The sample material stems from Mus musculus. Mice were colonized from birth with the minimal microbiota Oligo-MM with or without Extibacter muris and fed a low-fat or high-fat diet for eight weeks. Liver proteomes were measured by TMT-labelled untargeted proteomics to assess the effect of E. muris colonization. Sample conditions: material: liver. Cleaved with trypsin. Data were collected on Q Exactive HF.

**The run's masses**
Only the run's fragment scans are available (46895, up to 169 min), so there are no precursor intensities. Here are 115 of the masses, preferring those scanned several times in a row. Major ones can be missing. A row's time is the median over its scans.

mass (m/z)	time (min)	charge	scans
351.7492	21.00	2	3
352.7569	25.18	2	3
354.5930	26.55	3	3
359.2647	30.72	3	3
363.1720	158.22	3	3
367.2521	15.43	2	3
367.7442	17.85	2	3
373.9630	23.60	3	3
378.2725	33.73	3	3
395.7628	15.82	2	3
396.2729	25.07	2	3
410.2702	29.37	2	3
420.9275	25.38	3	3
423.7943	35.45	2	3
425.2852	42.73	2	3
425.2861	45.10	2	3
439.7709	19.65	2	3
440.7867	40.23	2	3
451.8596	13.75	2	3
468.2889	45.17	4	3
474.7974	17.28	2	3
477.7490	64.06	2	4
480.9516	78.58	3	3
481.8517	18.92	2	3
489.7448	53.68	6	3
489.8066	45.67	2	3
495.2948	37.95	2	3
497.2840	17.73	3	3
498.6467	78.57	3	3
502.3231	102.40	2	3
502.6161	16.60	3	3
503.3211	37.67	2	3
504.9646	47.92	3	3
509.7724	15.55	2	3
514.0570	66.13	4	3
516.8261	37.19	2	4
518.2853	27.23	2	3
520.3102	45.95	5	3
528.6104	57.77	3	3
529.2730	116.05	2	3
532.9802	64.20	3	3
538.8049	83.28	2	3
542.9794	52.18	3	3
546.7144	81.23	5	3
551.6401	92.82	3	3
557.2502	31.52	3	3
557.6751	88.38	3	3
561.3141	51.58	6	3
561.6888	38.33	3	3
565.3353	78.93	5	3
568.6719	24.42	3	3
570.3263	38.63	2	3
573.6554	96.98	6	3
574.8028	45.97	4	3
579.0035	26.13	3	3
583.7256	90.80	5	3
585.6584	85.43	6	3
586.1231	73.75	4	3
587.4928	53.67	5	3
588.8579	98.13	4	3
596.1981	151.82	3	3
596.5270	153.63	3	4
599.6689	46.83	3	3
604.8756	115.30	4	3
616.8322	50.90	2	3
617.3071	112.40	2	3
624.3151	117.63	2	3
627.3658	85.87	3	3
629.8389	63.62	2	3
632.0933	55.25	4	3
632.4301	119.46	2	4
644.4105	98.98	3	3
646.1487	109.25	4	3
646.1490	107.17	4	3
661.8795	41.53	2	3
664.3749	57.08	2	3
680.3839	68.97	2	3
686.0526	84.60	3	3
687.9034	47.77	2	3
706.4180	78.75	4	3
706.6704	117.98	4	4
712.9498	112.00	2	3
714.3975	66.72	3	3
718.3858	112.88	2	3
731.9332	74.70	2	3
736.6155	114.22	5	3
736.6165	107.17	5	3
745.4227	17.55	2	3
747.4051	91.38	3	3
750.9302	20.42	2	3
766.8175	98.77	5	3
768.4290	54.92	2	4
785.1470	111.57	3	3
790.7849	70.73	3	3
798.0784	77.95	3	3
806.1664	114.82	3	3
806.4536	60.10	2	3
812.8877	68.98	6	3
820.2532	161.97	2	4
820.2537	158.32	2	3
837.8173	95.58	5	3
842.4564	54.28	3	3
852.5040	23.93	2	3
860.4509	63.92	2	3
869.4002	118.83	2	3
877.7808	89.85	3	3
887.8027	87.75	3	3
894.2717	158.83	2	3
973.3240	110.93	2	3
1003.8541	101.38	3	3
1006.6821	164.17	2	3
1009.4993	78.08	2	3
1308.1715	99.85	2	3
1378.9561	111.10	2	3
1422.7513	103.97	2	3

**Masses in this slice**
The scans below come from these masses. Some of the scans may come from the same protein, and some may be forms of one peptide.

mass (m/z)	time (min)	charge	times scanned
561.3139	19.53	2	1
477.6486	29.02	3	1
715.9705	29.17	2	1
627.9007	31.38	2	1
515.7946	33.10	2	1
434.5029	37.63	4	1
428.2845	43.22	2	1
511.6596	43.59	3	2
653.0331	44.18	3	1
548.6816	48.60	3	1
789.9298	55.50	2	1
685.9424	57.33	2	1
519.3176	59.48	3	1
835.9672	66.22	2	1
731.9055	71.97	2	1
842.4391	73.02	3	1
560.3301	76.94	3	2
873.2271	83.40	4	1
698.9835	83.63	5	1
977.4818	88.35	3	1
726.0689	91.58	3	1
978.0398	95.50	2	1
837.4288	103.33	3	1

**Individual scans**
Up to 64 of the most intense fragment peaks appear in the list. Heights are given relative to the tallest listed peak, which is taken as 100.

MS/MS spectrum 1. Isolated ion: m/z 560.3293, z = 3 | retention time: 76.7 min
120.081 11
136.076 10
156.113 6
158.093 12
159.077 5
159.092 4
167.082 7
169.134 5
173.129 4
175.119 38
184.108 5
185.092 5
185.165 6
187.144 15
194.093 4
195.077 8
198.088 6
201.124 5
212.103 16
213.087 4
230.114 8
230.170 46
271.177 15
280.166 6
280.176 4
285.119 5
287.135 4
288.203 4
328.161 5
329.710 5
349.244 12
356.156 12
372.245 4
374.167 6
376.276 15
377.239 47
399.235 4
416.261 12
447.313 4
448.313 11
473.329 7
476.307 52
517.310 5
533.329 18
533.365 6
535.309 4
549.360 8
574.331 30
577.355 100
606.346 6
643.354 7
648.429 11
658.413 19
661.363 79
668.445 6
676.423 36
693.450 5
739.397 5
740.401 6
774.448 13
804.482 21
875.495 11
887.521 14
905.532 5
Rank 1: [TMT6plex]-FVTVQTISGTGALR (confidence 0.99)
Labelled peaks: 120.081 = imm F, 158.093 = y(1)-NH3, 159.077 = int GT, 173.129 = int VT-CO, 175.119 = y(1), 201.124 = int VT, 212.103 = int QT-H2O, 230.114 = int QT, 230.170 = cleaved tag, 271.177 = y(2)-NH3, 287.135 = int GTGA, 288.203 = y(2), 349.244 = a(1), 377.239 = b(1), 399.235 = y(4)-NH3, 416.261 = y(4), 448.313 = a(2), 476.307 = b(2), 517.310 = y(5), 549.360 = a(3), 574.331 = y(6), 577.355 = b(3), 643.354 = y(7)-H2O, 648.429 = a(4), 658.413 = b(4)-H2O, 661.363 = y(7), 676.423 = b(4), 774.448 = y(8), 804.482 = b(5), 875.495 = y(9), 887.521 = b(6)-H2O, 905.532 = b(6)

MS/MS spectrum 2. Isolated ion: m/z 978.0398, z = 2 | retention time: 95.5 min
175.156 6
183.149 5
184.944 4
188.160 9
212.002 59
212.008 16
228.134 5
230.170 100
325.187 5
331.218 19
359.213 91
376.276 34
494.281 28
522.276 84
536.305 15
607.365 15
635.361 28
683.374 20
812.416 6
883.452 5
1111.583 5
Rank 1: [TMT6plex]-EYLPIGGLAEFC[Carbamidomethyl]K[TMT6plex] (confidence 0.99)
Labelled peaks: 228.134 = int IGG, 230.170 = cleaved tag, 325.187 = int PIGG, 331.218 = a(1), 359.213 = b(1), 376.276 = y(1), 494.281 = a(2), 522.276 = b(2), 536.305 = y(2), 607.365 = a(3), 635.361 = b(3), 683.374 = y(3), 812.416 = y(4), 883.452 = y(5)

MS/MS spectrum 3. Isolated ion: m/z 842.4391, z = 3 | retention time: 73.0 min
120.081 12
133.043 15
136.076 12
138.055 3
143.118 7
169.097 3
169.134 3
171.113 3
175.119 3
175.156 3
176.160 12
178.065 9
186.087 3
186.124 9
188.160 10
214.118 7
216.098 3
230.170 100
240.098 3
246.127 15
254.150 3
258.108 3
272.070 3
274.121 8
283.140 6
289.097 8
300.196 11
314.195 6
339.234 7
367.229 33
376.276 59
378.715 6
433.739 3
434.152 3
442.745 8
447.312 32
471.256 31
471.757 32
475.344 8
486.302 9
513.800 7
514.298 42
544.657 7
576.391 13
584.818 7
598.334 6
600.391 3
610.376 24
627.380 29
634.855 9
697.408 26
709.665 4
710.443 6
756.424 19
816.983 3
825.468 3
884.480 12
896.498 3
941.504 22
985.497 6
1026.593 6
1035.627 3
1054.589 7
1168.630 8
Rank 1: [TMT6plex]-HFIEQGINVC[Carbamidomethyl]LC[Carbamidomethyl]QSYAK[TMT6plex] (confidence 0.99)
Labelled peaks: 120.081 = imm F, 133.043 = imm C(cam), 136.076 = imm Y, 143.118 = int GI-CO, 171.113 = int GI, 186.087 = int QG, 186.124 = int NV-CO, 214.118 = int NV, 216.098 = int QS, 230.170 = cleaved tag, 240.098 = int EQ-H2O, 246.127 = int C[Carbamidomethyl]L-CO, 258.108 = int EQ, 274.121 = int C[Carbamidomethyl]L, 289.097 = int C[Carbamidomethyl]Q, 314.195 = b(3)^2+, 339.234 = a(1), 367.229 = b(1), 376.276 = y(1), 378.715 = b(4)^2+, 433.739 = b(5)-H2O^2+, 434.152 = int C[Carbamidomethyl]LC[Carbamidomethyl], 442.745 = b(5)^2+, 447.312 = y(2), 471.256 = b(6)^2+, 471.757 = b(6)^2+ 13C, 486.302 = a(2), 514.298 = b(2), 584.818 = b(8)^2+, 610.376 = y(3), 627.380 = b(3), 697.408 = y(4), 756.424 = b(4), 825.468 = y(5), 884.480 = b(5), 941.504 = b(6), 985.497 = y(6), 1026.593 = a(7), 1054.589 = b(7), 1168.630 = b(8)

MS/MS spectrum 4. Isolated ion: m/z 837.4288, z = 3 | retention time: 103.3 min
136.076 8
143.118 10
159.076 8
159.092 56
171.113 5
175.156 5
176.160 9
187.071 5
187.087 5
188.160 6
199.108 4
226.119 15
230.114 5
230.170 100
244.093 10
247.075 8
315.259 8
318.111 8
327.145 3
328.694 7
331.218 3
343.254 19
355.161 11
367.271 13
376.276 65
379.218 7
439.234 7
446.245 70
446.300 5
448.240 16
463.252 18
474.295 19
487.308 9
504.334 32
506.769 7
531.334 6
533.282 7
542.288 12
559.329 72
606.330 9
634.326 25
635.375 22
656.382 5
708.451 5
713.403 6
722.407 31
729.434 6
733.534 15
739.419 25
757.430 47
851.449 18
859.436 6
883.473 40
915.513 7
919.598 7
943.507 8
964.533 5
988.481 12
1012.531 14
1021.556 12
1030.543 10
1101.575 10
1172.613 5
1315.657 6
Rank 1: [TMT6plex]-TDLPTWSAAMDAGLESMQK[TMT6plex] (confidence 0.99)
Labelled peaks: 143.118 = int GL-CO, 159.076 = int SA, 159.092 = imm W, 171.113 = int GL, 187.071 = int DA, 199.108 = int PT, 230.114 = int SAA, 230.170 = cleaved tag, 244.093 = int DAG, 247.075 = int MD, 318.111 = int AMD, 331.218 = b(1), 376.276 = y(1), 446.245 = b(2), 487.308 = y(2)-NH3, 504.334 = y(2), 531.334 = a(3), 559.329 = b(3), 635.375 = y(3), 656.382 = b(4), 722.407 = y(4), 729.434 = a(5), 739.419 = b(5)-H2O, 757.430 = b(5), 851.449 = y(5), 915.513 = a(6), 943.507 = b(6), 964.533 = y(6), 1012.531 = b(7)-H2O, 1021.556 = y(7), 1030.543 = b(7), 1101.575 = b(8), 1172.613 = b(9)
Probably co-isolated: [TMT6plex]-LMC[Carbamidomethyl]PQEIVDYIADK[TMT6plex]K[TMT6plex] (3+, m/z 837.47): 474.295 = b(2), 634.326 = b(3), 733.534 = y(2), 859.436 = b(5), 919.598 = y(4), 988.481 = b(6), 1315.657 = b(9)

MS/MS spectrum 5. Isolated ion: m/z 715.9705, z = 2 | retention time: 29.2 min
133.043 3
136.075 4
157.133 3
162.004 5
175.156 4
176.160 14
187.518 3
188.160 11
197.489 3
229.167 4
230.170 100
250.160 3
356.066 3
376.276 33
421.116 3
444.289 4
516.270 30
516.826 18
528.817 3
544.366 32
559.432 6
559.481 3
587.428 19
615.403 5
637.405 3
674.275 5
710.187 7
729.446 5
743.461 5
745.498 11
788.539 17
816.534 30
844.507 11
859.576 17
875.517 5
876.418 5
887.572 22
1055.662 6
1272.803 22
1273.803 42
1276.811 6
Rank 1: [TMT6plex]-K[TMT6plex]TGAAPAK[TMT6plex] (confidence 0.99)
Labelled peaks: 230.170 = cleaved tag, 376.276 = y(1), 444.289 = b(5)^2+, 544.366 = y(3), 559.432 = a(1), 587.428 = b(1), 615.403 = y(4), 743.461 = y(6), 745.498 = b(3), 788.539 = a(4), 816.534 = b(4), 844.507 = y(7), 859.576 = a(5), 887.572 = b(5), 1055.662 = b(7)

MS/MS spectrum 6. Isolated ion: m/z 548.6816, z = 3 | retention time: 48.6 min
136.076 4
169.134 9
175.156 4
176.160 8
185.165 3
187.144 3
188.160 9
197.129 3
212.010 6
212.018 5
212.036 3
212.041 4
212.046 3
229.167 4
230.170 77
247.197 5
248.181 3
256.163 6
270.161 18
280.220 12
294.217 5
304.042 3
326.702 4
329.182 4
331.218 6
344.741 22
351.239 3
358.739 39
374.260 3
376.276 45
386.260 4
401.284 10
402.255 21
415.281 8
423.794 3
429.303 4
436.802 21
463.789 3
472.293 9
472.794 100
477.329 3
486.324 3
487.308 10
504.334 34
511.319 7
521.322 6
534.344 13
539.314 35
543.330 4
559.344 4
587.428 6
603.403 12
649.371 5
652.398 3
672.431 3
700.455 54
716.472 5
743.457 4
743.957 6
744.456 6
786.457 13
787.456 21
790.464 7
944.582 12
Rank 1: [TMT6plex]-EK[TMT6plex]LDNLPK[TMT6plex] (confidence 0.85); [TMT6plex]-K[TMT6plex]ELDNLPK[TMT6plex] (confidence 0.05)
Labelled peaks for the first candidate: 230.170 = cleaved tag, 331.218 = a(1), 358.739 = b(2)^2+, 376.276 = y(1), 415.281 = b(3)^2+, 463.789 = b(4)-H2O^2+, 472.794 = b(4)^2+, 700.455 = y(4), 716.472 = b(2), 944.582 = b(4)
Probably co-isolated: [TMT6plex]-TAHIVLEDGTK[TMT6plex] (3+, m/z 547.99): 402.255 = b(2), 534.344 = y(3), 539.314 = b(3), 649.371 = y(4), 652.398 = b(4)

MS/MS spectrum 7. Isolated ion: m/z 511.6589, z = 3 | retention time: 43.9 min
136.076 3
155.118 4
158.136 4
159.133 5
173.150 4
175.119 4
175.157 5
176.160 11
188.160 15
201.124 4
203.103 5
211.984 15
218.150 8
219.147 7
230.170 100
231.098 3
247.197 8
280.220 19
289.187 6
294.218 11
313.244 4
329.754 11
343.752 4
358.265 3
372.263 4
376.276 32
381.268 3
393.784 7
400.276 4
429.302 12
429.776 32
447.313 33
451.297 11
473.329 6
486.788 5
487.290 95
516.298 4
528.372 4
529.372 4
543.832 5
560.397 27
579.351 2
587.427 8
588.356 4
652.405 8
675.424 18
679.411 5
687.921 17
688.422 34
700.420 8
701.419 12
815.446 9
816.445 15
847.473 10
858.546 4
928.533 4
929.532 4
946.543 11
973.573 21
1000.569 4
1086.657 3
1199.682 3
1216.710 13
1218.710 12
Rank 1: [TMT6plex]-K[TMT6plex]VGDDIAK[TMT6plex] (confidence 0.99)
Labelled peaks: 230.170 = cleaved tag, 294.218 = b(1)^2+, 343.752 = b(2)^2+, 358.265 = y(1)-H2O, 372.263 = b(3)^2+, 376.276 = y(1), 429.302 = y(2)-H2O, 429.776 = b(4)^2+, 447.313 = y(2), 487.290 = b(5)^2+, 543.832 = b(6)^2+, 560.397 = y(3), 579.351 = b(7)^2+, 587.427 = b(1), 675.424 = y(4), 847.473 = y(6), 858.546 = b(4), 928.533 = y(7)-H2O, 929.532 = y(7)-H2O 13C, 946.543 = y(7), 973.573 = b(5), 1086.657 = b(6)

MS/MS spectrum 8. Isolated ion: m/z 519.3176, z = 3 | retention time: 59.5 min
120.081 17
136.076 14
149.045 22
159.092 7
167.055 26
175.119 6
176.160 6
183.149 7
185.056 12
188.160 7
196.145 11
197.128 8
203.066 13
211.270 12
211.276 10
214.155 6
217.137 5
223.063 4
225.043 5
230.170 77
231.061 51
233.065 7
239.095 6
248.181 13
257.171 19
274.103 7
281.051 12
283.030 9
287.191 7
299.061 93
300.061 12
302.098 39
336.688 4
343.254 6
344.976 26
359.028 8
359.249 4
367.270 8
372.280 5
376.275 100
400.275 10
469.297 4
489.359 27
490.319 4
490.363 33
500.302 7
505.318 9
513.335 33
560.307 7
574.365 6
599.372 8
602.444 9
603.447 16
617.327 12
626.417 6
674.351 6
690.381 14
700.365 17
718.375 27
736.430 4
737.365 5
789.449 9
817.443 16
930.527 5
Rank 1: [TMT6plex]-GLC[Carbamidomethyl]GTVLIHK[TMT6plex] (confidence 0.99)
Labelled peaks: 230.170 = cleaved tag, 257.171 = y(2)^2+, 287.191 = b(1), 359.249 = y(1)-NH3, 372.280 = a(2), 376.275 = y(1), 400.275 = b(2), 513.335 = y(2), 560.307 = b(3), 617.327 = b(4), 626.417 = y(3), 690.381 = a(5), 700.365 = b(5)-H2O, 718.375 = b(5), 789.449 = a(6), 817.443 = b(6), 930.527 = b(7)

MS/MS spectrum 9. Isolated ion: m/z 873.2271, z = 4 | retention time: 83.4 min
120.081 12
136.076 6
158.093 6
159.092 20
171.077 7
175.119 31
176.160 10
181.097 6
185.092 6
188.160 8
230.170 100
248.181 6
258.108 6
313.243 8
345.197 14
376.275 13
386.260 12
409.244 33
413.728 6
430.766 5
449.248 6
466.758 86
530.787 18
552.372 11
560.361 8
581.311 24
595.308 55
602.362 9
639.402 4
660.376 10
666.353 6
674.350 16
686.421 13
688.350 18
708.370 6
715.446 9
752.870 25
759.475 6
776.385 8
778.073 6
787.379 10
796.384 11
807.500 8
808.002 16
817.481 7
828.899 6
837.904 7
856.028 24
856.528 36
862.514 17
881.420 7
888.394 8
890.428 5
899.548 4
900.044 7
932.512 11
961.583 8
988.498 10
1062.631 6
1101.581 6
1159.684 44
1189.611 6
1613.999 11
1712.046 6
Rank 1: [TMT6plex]-DK[TMT6plex]DDQEWESTSPPK[TMT6plex]PTVFISGVIAR (confidence 0.99)
Labelled peaks: 120.081 = imm F, 158.093 = y(1)-NH3, 159.092 = imm W, 175.119 = y(1), 185.092 = int SP, 230.170 = cleaved tag, 258.108 = int QE, 345.197 = b(1), 409.244 = b(3)^2+, 466.758 = b(4)^2+, 530.787 = b(5)^2+, 552.372 = int PPK[TMT6plex], 595.308 = b(6)^2+, 602.362 = y(6), 639.402 = int SPPK[TMT6plex], 688.350 = b(7)^2+, 715.446 = y(7), 752.870 = b(8)^2+, 787.379 = b(9)-H2O^2+, 796.384 = b(9)^2+, 807.500 = y(13)^2+, 808.002 = y(13)^2+ 13C, 817.481 = b(3), 837.904 = b(10)-H2O^2+, 856.028 = y(14)^2+, 856.528 = y(14)^2+ 13C, 862.514 = y(8), 881.420 = b(11)-H2O^2+, 890.428 = b(11)^2+, 899.548 = y(15)^2+, 900.044 = y(15)^2+ 13C, 932.512 = b(4), 961.583 = y(9), 1062.631 = y(10), 1159.684 = y(11), 1189.611 = b(6), 1613.999 = y(13)

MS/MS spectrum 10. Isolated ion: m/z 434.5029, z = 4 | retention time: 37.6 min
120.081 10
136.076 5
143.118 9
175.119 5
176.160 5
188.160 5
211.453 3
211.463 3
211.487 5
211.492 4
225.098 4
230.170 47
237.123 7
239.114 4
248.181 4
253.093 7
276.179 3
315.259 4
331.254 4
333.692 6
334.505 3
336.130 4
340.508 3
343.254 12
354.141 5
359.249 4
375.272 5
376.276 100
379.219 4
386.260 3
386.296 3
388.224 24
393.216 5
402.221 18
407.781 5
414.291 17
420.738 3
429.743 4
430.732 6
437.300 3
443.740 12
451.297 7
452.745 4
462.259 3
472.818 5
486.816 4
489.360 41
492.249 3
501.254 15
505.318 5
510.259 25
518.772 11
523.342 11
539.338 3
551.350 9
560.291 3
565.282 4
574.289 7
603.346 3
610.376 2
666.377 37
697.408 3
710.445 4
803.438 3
Rank 1: [TMT6plex]-LAHDHTDQVIK[TMT6plex] (confidence 0.99)
Labelled peaks: 225.098 = int HD-CO, 230.170 = cleaved tag, 239.114 = int HT, 253.093 = int HD, 276.179 = b(3)^2+, 315.259 = a(1), 333.692 = b(4)^2+, 336.130 = int DHT-H2O, 340.508 = b(7)^3+, 343.254 = b(1), 354.141 = int DHT, 359.249 = y(1)-NH3, 376.276 = y(1), 386.296 = a(2), 393.216 = b(5)-H2O^2+, 402.221 = b(5)^2+, 414.291 = b(2), 443.740 = b(6)-H2O^2+, 452.745 = b(6)^2+, 489.360 = y(2), 501.254 = b(7)-H2O^2+, 510.259 = b(7)^2+, 551.350 = b(3), 565.282 = b(8)-H2O^2+, 574.289 = b(8)^2+, 666.377 = b(4), 803.438 = b(5)

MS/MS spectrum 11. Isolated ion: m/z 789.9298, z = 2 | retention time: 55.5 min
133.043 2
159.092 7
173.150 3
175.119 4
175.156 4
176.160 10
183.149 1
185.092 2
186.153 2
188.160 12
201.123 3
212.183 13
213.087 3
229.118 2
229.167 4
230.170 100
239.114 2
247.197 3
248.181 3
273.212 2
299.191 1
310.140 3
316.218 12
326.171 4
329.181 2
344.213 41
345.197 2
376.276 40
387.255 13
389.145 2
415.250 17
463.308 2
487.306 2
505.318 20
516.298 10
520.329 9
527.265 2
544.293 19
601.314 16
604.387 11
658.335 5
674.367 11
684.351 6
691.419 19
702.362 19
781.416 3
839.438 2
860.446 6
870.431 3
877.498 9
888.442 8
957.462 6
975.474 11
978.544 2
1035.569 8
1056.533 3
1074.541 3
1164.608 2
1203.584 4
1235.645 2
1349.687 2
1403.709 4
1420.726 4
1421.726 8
Rank 1: [TMT6plex]-NAEGTWSVEK[TMT6plex] (confidence 0.99)
Labelled peaks: 159.092 = imm W, 201.123 = int VE-CO, 229.118 = int VE, 230.170 = cleaved tag, 316.218 = a(1), 344.213 = b(1), 376.276 = y(1), 387.255 = a(2), 415.250 = b(2), 487.306 = y(2)-H2O, 505.318 = y(2), 516.298 = a(3), 527.265 = b(3)-NH3, 544.293 = b(3), 601.314 = b(4), 604.387 = y(3), 674.367 = a(5), 684.351 = b(5)-H2O, 691.419 = y(4), 702.362 = b(5), 781.416 = precursor-NH3^2+, 860.446 = a(6), 870.431 = b(6)-H2O, 877.498 = y(5), 888.442 = b(6), 957.462 = b(7)-H2O, 975.474 = b(7), 978.544 = y(6), 1035.569 = y(7), 1056.533 = b(8)-H2O, 1074.541 = b(8), 1164.608 = y(8), 1203.584 = b(9), 1235.645 = y(9)

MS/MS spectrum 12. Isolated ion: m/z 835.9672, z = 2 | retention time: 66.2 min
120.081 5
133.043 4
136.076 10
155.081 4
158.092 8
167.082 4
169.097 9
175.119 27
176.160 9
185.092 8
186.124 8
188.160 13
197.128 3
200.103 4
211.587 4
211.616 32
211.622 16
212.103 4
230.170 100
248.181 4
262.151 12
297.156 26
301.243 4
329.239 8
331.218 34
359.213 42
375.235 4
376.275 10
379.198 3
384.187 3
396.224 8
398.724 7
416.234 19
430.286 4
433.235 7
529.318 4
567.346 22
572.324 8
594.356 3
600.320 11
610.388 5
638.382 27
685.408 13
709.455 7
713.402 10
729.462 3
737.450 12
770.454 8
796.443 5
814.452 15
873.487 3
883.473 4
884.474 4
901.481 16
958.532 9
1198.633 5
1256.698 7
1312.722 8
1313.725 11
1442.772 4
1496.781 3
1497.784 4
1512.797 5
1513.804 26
Rank 1: [TMT6plex]-EGPSLTSPAQVLSR (confidence 0.99)
Labelled peaks: 158.092 = y(1)-NH3, 175.119 = y(1), 230.170 = cleaved tag, 262.151 = y(2), 297.156 = int PAQ, 331.218 = a(1), 359.213 = b(1), 375.235 = y(3), 384.187 = int SPAQ, 396.224 = int PAQV, 416.234 = b(2), 572.324 = a(4), 600.320 = b(4), 685.408 = a(5), 713.402 = b(5), 770.454 = y(7), 796.443 = b(6)-H2O, 814.452 = b(6), 873.487 = a(7), 883.473 = b(7)-H2O, 884.474 = b(7)-H2O 13C, 901.481 = b(7), 958.532 = y(9), 1312.722 = y(13), 1313.725 = y(13) 13C

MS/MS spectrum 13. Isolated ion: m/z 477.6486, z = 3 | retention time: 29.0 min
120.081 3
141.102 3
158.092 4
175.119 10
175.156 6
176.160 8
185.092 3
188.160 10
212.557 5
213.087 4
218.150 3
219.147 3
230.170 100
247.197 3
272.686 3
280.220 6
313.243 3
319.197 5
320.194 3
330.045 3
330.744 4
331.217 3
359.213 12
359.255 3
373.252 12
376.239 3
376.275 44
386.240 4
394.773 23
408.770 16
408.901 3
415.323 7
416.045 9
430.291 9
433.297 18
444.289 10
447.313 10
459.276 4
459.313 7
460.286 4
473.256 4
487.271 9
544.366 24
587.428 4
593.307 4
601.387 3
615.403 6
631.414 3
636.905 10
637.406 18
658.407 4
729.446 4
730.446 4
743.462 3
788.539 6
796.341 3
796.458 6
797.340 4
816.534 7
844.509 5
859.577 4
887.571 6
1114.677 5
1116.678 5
The same neutral mass as scan 5, in a different charge state and at about the same time. Recurring here: that scan's b(4), b(5), b(5)^2+, y(1), y(3), y(4), y(6) and y(7).
Rank 1: [TMT6plex]-K[TMT6plex]TGAAPAK[TMT6plex] (confidence 0.99)
Labelled peaks: 230.170 = cleaved tag, 272.686 = y(3)^2+, 373.252 = b(3)^2+, 376.275 = y(1), 408.770 = b(4)^2+, 430.291 = y(2)-NH3, 444.289 = b(5)^2+, 447.313 = y(2), 544.366 = y(3), 587.428 = b(1), 615.403 = y(4), 743.462 = y(6), 788.539 = a(4), 816.534 = b(4), 844.509 = y(7), 859.577 = a(5), 887.571 = b(5)

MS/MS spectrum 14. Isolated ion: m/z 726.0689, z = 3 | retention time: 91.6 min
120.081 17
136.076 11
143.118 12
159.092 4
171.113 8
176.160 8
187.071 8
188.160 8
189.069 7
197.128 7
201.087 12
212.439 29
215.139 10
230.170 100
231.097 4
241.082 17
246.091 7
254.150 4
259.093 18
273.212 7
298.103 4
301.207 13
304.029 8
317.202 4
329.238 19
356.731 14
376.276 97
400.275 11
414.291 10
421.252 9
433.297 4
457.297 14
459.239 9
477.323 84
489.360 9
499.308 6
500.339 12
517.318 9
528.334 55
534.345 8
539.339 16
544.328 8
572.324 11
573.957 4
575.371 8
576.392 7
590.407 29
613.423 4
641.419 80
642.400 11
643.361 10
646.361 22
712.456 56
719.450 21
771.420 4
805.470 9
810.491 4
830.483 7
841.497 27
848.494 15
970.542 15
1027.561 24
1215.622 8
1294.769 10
Rank 1: [TMT6plex]-VAGALAEEGMGLEEITK[TMT6plex] (confidence 0.99)
Labelled peaks: 143.118 = int GL-CO, 171.113 = int GL, 187.071 = int EG, 189.069 = int GM, 197.128 = int IT-H2O, 201.087 = int AE, 215.139 = int IT, 230.170 = cleaved tag, 231.097 = int EE-CO, 241.082 = int EE-H2O, 246.091 = int GMG, 259.093 = int EE, 329.238 = b(1), 376.276 = y(1), 400.275 = b(2), 457.297 = b(3), 477.323 = y(2), 500.339 = a(4), 528.334 = b(4), 590.407 = y(3), 613.423 = a(5), 641.419 = b(5), 712.456 = b(6), 719.450 = y(4), 830.483 = y(5)-H2O, 841.497 = b(7), 848.494 = y(5), 970.542 = b(8), 1027.561 = b(9), 1215.622 = b(11)

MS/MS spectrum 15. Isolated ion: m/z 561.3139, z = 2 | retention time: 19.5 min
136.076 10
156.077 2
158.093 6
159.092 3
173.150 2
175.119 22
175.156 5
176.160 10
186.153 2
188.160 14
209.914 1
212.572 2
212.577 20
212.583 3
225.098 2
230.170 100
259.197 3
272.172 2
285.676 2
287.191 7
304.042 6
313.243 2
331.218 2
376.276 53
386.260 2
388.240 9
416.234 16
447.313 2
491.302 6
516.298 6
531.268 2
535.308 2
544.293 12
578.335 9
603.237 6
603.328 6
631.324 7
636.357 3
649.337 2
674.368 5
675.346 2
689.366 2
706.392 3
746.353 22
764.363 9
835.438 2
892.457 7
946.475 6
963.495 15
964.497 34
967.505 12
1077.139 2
Rank 1: [TMT6plex]-GADASDK[TMT6plex] (confidence 0.85); none of these (confidence 0.15)
Labelled peaks: 230.170 = cleaved tag, 259.197 = a(1), 287.191 = b(1), 376.276 = y(1), 491.302 = y(2), 516.298 = a(4), 544.293 = b(4), 578.335 = y(3), 603.328 = a(5), 631.324 = b(5), 746.353 = b(6), 835.438 = y(6)

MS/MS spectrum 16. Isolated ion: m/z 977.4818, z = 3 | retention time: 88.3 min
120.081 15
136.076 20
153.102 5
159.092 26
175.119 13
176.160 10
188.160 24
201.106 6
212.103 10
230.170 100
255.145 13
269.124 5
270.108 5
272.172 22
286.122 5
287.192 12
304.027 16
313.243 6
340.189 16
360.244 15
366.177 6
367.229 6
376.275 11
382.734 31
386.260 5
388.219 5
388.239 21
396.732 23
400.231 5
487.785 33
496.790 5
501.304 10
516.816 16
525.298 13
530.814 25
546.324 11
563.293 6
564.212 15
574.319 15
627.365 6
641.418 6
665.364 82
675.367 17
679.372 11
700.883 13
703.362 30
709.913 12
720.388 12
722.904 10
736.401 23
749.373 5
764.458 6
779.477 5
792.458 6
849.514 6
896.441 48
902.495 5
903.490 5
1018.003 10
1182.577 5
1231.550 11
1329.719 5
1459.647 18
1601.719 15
Rank 1: [TMT6plex]-GTWEK[TMT6plex]PGDAAPMGYDFWYQPR (confidence 0.99)
Labelled peaks: 120.081 = imm F, 136.076 = imm Y, 159.092 = imm W, 175.119 = y(1), 230.170 = cleaved tag, 255.145 = y(2)-NH3, 270.108 = int PGD, 272.172 = y(2), 286.122 = int PMG, 287.192 = b(1), 360.244 = a(2), 388.239 = b(2), 400.231 = y(3), 530.814 = b(5)^2+, 546.324 = a(3), 563.293 = y(4), 564.212 = int PMGYD, 574.319 = b(3), 627.365 = int K[TMT6plex]PGD, 665.364 = b(8)^2+, 675.367 = a(4), 700.883 = b(9)^2+, 703.362 = b(4), 736.401 = b(10)^2+, 749.373 = y(5), 896.441 = y(6), 1018.003 = b(15)^2+, 1231.550 = y(9), 1329.719 = b(8), 1459.647 = y(11), 1601.719 = y(13)

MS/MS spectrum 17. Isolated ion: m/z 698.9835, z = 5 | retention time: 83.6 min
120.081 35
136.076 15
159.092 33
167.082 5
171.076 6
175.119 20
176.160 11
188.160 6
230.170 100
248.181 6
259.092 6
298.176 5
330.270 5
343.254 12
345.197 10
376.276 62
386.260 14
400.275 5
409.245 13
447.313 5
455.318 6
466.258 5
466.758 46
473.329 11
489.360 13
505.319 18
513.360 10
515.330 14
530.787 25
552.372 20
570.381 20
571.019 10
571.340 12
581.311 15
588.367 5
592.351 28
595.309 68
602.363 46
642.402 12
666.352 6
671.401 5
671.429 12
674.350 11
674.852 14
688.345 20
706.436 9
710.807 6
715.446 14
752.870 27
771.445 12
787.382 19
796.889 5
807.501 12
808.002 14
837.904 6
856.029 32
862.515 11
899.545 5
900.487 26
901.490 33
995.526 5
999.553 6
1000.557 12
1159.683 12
Rank 1: [TMT6plex]-DK[TMT6plex]DDQEWESTSPPK[TMT6plex]PTVFISGVIAR picked at isotope +1 (confidence 0.99)
Labelled peaks: 120.081 = imm F, 159.092 = imm W, 175.119 = y(1), 230.170 = cleaved tag, 298.176 = int PTV, 345.197 = b(1), 409.245 = b(3)^2+, 455.318 = int PK[TMT6plex], 466.758 = b(4)^2+, 515.330 = y(5), 530.787 = b(5)^2+, 552.372 = int PPK[TMT6plex], 571.019 = y(14)^3+, 571.340 = y(11)-H2O^2+, 595.309 = b(6)^2+, 602.363 = y(6), 688.345 = b(7)^2+, 715.446 = y(7), 752.870 = b(8)^2+, 787.382 = b(9)-H2O^2+, 807.501 = y(13)^2+, 808.002 = y(13)^2+ 13C, 837.904 = b(10)-H2O^2+, 856.029 = y(14)^2+, 862.515 = y(8), 899.545 = y(15)^2+, 1159.683 = y(11)

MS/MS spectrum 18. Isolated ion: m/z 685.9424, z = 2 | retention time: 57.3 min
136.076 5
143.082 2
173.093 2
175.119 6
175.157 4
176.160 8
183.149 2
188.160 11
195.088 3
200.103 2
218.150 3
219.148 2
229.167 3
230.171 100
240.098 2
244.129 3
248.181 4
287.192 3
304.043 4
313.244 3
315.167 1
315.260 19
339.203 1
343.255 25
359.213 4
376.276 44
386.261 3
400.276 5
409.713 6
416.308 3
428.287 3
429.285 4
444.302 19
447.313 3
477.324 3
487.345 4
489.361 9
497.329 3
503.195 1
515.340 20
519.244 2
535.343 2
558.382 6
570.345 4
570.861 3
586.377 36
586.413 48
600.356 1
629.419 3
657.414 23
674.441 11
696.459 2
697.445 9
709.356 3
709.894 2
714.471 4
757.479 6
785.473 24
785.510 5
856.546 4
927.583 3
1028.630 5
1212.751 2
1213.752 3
Rank 1: [TMT6plex]-LTAAAQPLK[TMT6plex] (confidence 0.99)
Labelled peaks: 143.082 = int AA, 173.093 = int TA, 200.103 = int AQ, 230.171 = cleaved tag, 244.129 = int TAA, 315.167 = int TAAA, 315.260 = a(1), 339.203 = int QPL, 343.255 = b(1), 376.276 = y(1), 416.308 = a(2), 444.302 = b(2), 487.345 = a(3), 489.361 = y(2), 497.329 = b(3)-H2O, 515.340 = b(3), 558.382 = a(4), 586.377 = b(4), 586.413 = y(3), 629.419 = a(5), 657.414 = b(5), 696.459 = y(4)-H2O, 697.445 = y(4)-NH3, 714.471 = y(4), 757.479 = a(6), 785.473 = b(6), 785.510 = y(5), 856.546 = y(6), 927.583 = y(7), 1028.630 = y(8)

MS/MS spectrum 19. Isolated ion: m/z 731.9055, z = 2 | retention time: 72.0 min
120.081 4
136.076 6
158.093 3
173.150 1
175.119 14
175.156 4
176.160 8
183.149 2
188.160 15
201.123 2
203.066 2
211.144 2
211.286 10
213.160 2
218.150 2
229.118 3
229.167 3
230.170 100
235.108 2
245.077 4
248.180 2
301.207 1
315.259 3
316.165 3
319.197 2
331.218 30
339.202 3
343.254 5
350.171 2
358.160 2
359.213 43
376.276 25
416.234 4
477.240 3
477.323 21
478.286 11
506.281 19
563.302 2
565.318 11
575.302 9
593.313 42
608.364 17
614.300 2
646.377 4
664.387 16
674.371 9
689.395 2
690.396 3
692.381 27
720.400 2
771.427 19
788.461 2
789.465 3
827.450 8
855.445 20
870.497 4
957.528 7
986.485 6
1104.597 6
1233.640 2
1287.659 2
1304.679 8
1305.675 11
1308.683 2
Rank 1: [TMT6plex]-EFSVYMTK[TMT6plex] (confidence 0.99)
Labelled peaks: 120.081 = imm F, 136.076 = imm Y, 230.170 = cleaved tag, 235.108 = int FS, 331.218 = a(1), 350.171 = int SVY, 359.213 = b(1), 376.276 = y(1), 477.323 = y(2), 478.286 = a(2), 506.281 = b(2), 565.318 = a(3), 575.302 = b(3)-H2O, 593.313 = b(3), 608.364 = y(3), 664.387 = a(4), 674.371 = b(4)-H2O, 692.381 = b(4), 771.427 = y(4), 827.450 = a(5), 855.445 = b(5), 870.497 = y(5), 957.528 = y(6), 986.485 = b(6), 1104.597 = y(7)

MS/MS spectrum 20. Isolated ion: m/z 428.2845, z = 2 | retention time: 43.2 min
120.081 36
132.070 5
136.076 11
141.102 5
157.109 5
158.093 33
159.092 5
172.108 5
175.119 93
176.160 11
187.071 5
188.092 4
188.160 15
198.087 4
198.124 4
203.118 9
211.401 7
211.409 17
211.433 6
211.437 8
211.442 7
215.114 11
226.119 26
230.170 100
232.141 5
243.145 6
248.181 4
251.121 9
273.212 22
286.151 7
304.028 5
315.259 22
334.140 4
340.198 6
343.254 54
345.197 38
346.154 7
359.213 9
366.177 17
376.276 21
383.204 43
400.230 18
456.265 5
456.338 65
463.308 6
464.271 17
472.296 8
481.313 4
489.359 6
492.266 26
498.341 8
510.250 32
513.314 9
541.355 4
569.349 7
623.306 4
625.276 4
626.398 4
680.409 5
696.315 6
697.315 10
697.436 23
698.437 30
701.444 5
Rank 1: none found

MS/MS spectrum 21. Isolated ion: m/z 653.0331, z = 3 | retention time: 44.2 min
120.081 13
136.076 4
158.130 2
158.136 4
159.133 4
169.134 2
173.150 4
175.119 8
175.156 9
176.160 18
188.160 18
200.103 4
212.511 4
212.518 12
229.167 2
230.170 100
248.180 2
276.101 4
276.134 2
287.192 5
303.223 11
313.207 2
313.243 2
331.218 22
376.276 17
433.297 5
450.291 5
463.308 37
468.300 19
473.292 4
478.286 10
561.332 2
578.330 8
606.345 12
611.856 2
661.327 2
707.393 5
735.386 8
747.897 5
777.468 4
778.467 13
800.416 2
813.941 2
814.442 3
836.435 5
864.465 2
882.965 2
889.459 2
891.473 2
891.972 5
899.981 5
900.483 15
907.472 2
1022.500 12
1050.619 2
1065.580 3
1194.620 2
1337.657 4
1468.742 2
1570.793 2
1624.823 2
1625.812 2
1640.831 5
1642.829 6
Rank 1: [TMT6plex]-TFQETADK[TMT6plex]DSK[TMT6plex] (confidence 0.99)
Labelled peaks: 120.081 = imm F, 230.170 = cleaved tag, 303.223 = a(1), 331.218 = b(1), 376.276 = y(1), 450.291 = a(2), 463.308 = y(2), 468.300 = y(4)^2+, 478.286 = b(2), 561.332 = y(6)^2+, 578.330 = y(3), 606.345 = b(3), 611.856 = y(7)^2+, 707.393 = a(4), 735.386 = b(4), 747.897 = b(9)^2+, 813.941 = y(10)^2+, 814.442 = y(10)^2+ 13C, 836.435 = b(5), 889.459 = b(6)-H2O, 907.472 = b(6), 1022.500 = b(7), 1050.619 = y(5)

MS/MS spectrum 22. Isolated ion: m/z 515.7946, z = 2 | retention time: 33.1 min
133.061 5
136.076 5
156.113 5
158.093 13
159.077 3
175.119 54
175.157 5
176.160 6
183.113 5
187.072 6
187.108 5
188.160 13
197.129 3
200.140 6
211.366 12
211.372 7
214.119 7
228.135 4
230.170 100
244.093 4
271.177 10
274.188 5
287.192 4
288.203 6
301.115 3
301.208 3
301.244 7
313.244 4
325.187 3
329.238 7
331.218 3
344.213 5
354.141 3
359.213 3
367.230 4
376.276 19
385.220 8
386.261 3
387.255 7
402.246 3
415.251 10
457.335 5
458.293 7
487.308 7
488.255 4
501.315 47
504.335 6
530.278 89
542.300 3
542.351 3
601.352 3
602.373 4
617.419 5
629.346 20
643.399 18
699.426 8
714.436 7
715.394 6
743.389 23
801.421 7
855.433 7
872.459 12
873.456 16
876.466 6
Rank 1: [TMT6plex]-GGADVNIR (confidence 0.99)
Labelled peaks: 158.093 = y(1)-NH3, 159.077 = int AD-CO, 175.119 = y(1), 187.072 = int AD, 200.140 = int NI-CO, 214.119 = int VN, 228.135 = int NI, 230.170 = cleaved tag, 244.093 = int GAD, 271.177 = y(2)-NH3, 287.192 = b(1), 288.203 = y(2), 344.213 = b(2), 385.220 = y(3)-NH3, 387.255 = a(3), 402.246 = y(3), 415.251 = b(3), 501.315 = y(4), 530.278 = b(4), 601.352 = a(5), 629.346 = b(5), 715.394 = a(6), 743.389 = b(6)

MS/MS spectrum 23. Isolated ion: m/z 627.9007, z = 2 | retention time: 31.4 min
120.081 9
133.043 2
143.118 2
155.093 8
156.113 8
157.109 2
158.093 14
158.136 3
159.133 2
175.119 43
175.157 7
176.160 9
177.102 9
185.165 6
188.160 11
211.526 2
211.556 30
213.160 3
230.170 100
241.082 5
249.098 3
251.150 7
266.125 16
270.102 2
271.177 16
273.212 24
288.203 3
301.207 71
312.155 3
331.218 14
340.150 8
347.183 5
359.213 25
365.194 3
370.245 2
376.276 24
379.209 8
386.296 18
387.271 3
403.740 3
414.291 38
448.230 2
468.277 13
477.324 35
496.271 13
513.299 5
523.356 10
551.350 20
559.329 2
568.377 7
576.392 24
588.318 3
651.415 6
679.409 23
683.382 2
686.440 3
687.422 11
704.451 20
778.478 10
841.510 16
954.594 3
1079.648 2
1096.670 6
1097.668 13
Rank 1: [TMT6plex]-AIHQVTK[TMT6plex] (confidence 0.99)
Labelled peaks: 230.170 = cleaved tag, 251.150 = int IH, 266.125 = int HQ, 273.212 = a(1), 301.207 = b(1), 365.194 = int HQV, 376.276 = y(1), 379.209 = int IHQ, 386.296 = a(2), 414.291 = b(2), 477.324 = y(2), 523.356 = a(3), 551.350 = b(3), 576.392 = y(3), 651.415 = a(4), 679.409 = b(4), 686.440 = y(4)-H2O, 687.422 = y(4)-NH3, 704.451 = y(4), 778.478 = b(5), 841.510 = y(5), 954.594 = y(6)

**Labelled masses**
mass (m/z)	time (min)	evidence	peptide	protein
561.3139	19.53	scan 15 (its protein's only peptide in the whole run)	[TMT6plex]-GADASDK[TMT6plex]	Lamc2 (rests on one peptide)
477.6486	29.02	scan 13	[TMT6plex]-K[TMT6plex]TGAAPAK[TMT6plex]	Dlst
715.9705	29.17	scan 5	[TMT6plex]-K[TMT6plex]TGAAPAK[TMT6plex]	Dlst
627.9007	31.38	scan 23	[TMT6plex]-AIHQVTK[TMT6plex]	Got2
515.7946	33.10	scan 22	[TMT6plex]-GGADVNIR	Snrnp70
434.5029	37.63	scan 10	[TMT6plex]-LAHDHTDQVIK[TMT6plex]	Cyp4a12b (or a close relative)
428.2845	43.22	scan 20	unassigned	-
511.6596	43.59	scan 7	[TMT6plex]-K[TMT6plex]VGDDIAK[TMT6plex]	Rpl12
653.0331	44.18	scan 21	[TMT6plex]-TFQETADK[TMT6plex]DSK[TMT6plex]	Baat
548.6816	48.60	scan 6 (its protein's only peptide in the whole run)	[TMT6plex]-EK[TMT6plex]LDNLPK[TMT6plex]	Ankef1 (rests on one peptide)
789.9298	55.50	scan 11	[TMT6plex]-NAEGTWSVEK[TMT6plex]	Selenbp1
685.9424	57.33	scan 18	[TMT6plex]-LTAAAQPLK[TMT6plex]	Tkfc
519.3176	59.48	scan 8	[TMT6plex]-GLC[Carbamidomethyl]GTVLIHK[TMT6plex]	Tkfc
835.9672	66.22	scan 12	[TMT6plex]-EGPSLTSPAQVLSR	Tkfc
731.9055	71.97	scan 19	[TMT6plex]-EFSVYMTK[TMT6plex]	Got2
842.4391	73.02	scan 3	[TMT6plex]-HFIEQGINVC[Carbamidomethyl]LC[Carbamidomethyl]QSYAK[TMT6plex]	Got2
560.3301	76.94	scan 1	[TMT6plex]-FVTVQTISGTGALR	Got2
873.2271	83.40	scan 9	[TMT6plex]-DK[TMT6plex]DDQEWESTSPPK[TMT6plex]PTVFISGVIAR	Dap
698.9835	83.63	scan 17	[TMT6plex]-DK[TMT6plex]DDQEWESTSPPK[TMT6plex]PTVFISGVIAR picked at isotope +1	Dap
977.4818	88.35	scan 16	[TMT6plex]-GTWEK[TMT6plex]PGDAAPMGYDFWYQPR	Selenbp1
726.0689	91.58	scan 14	[TMT6plex]-VAGALAEEGMGLEEITK[TMT6plex]	Tkfc
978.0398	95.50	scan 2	[TMT6plex]-EYLPIGGLAEFC[Carbamidomethyl]K[TMT6plex]	Got2
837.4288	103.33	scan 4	[TMT6plex]-TDLPTWSAAMDAGLESMQK[TMT6plex]	Tkfc

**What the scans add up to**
- Scans 1, 2, 3, 19 and 23: 5 peptides of Aspartate aminotransferase, mitochondrial (Got2, P05202). These scans cover residues 95-107, 126-139, 263-279, 397-404 and 424-430 of its 430 residues.
- Scans 4, 8, 12, 14 and 18: 5 peptides of Triokinase/FMN cyclase (Tkfc, Q8VC30). These scans cover residues 153-179, 421-434, 455-463 and 466-484 of its 578 residues.
- Scans 11 and 16: 2 peptides of Methanethiol oxidase (Selenbp1, P17563). These scans cover residues 175-195 and 280-289 of its 472 residues.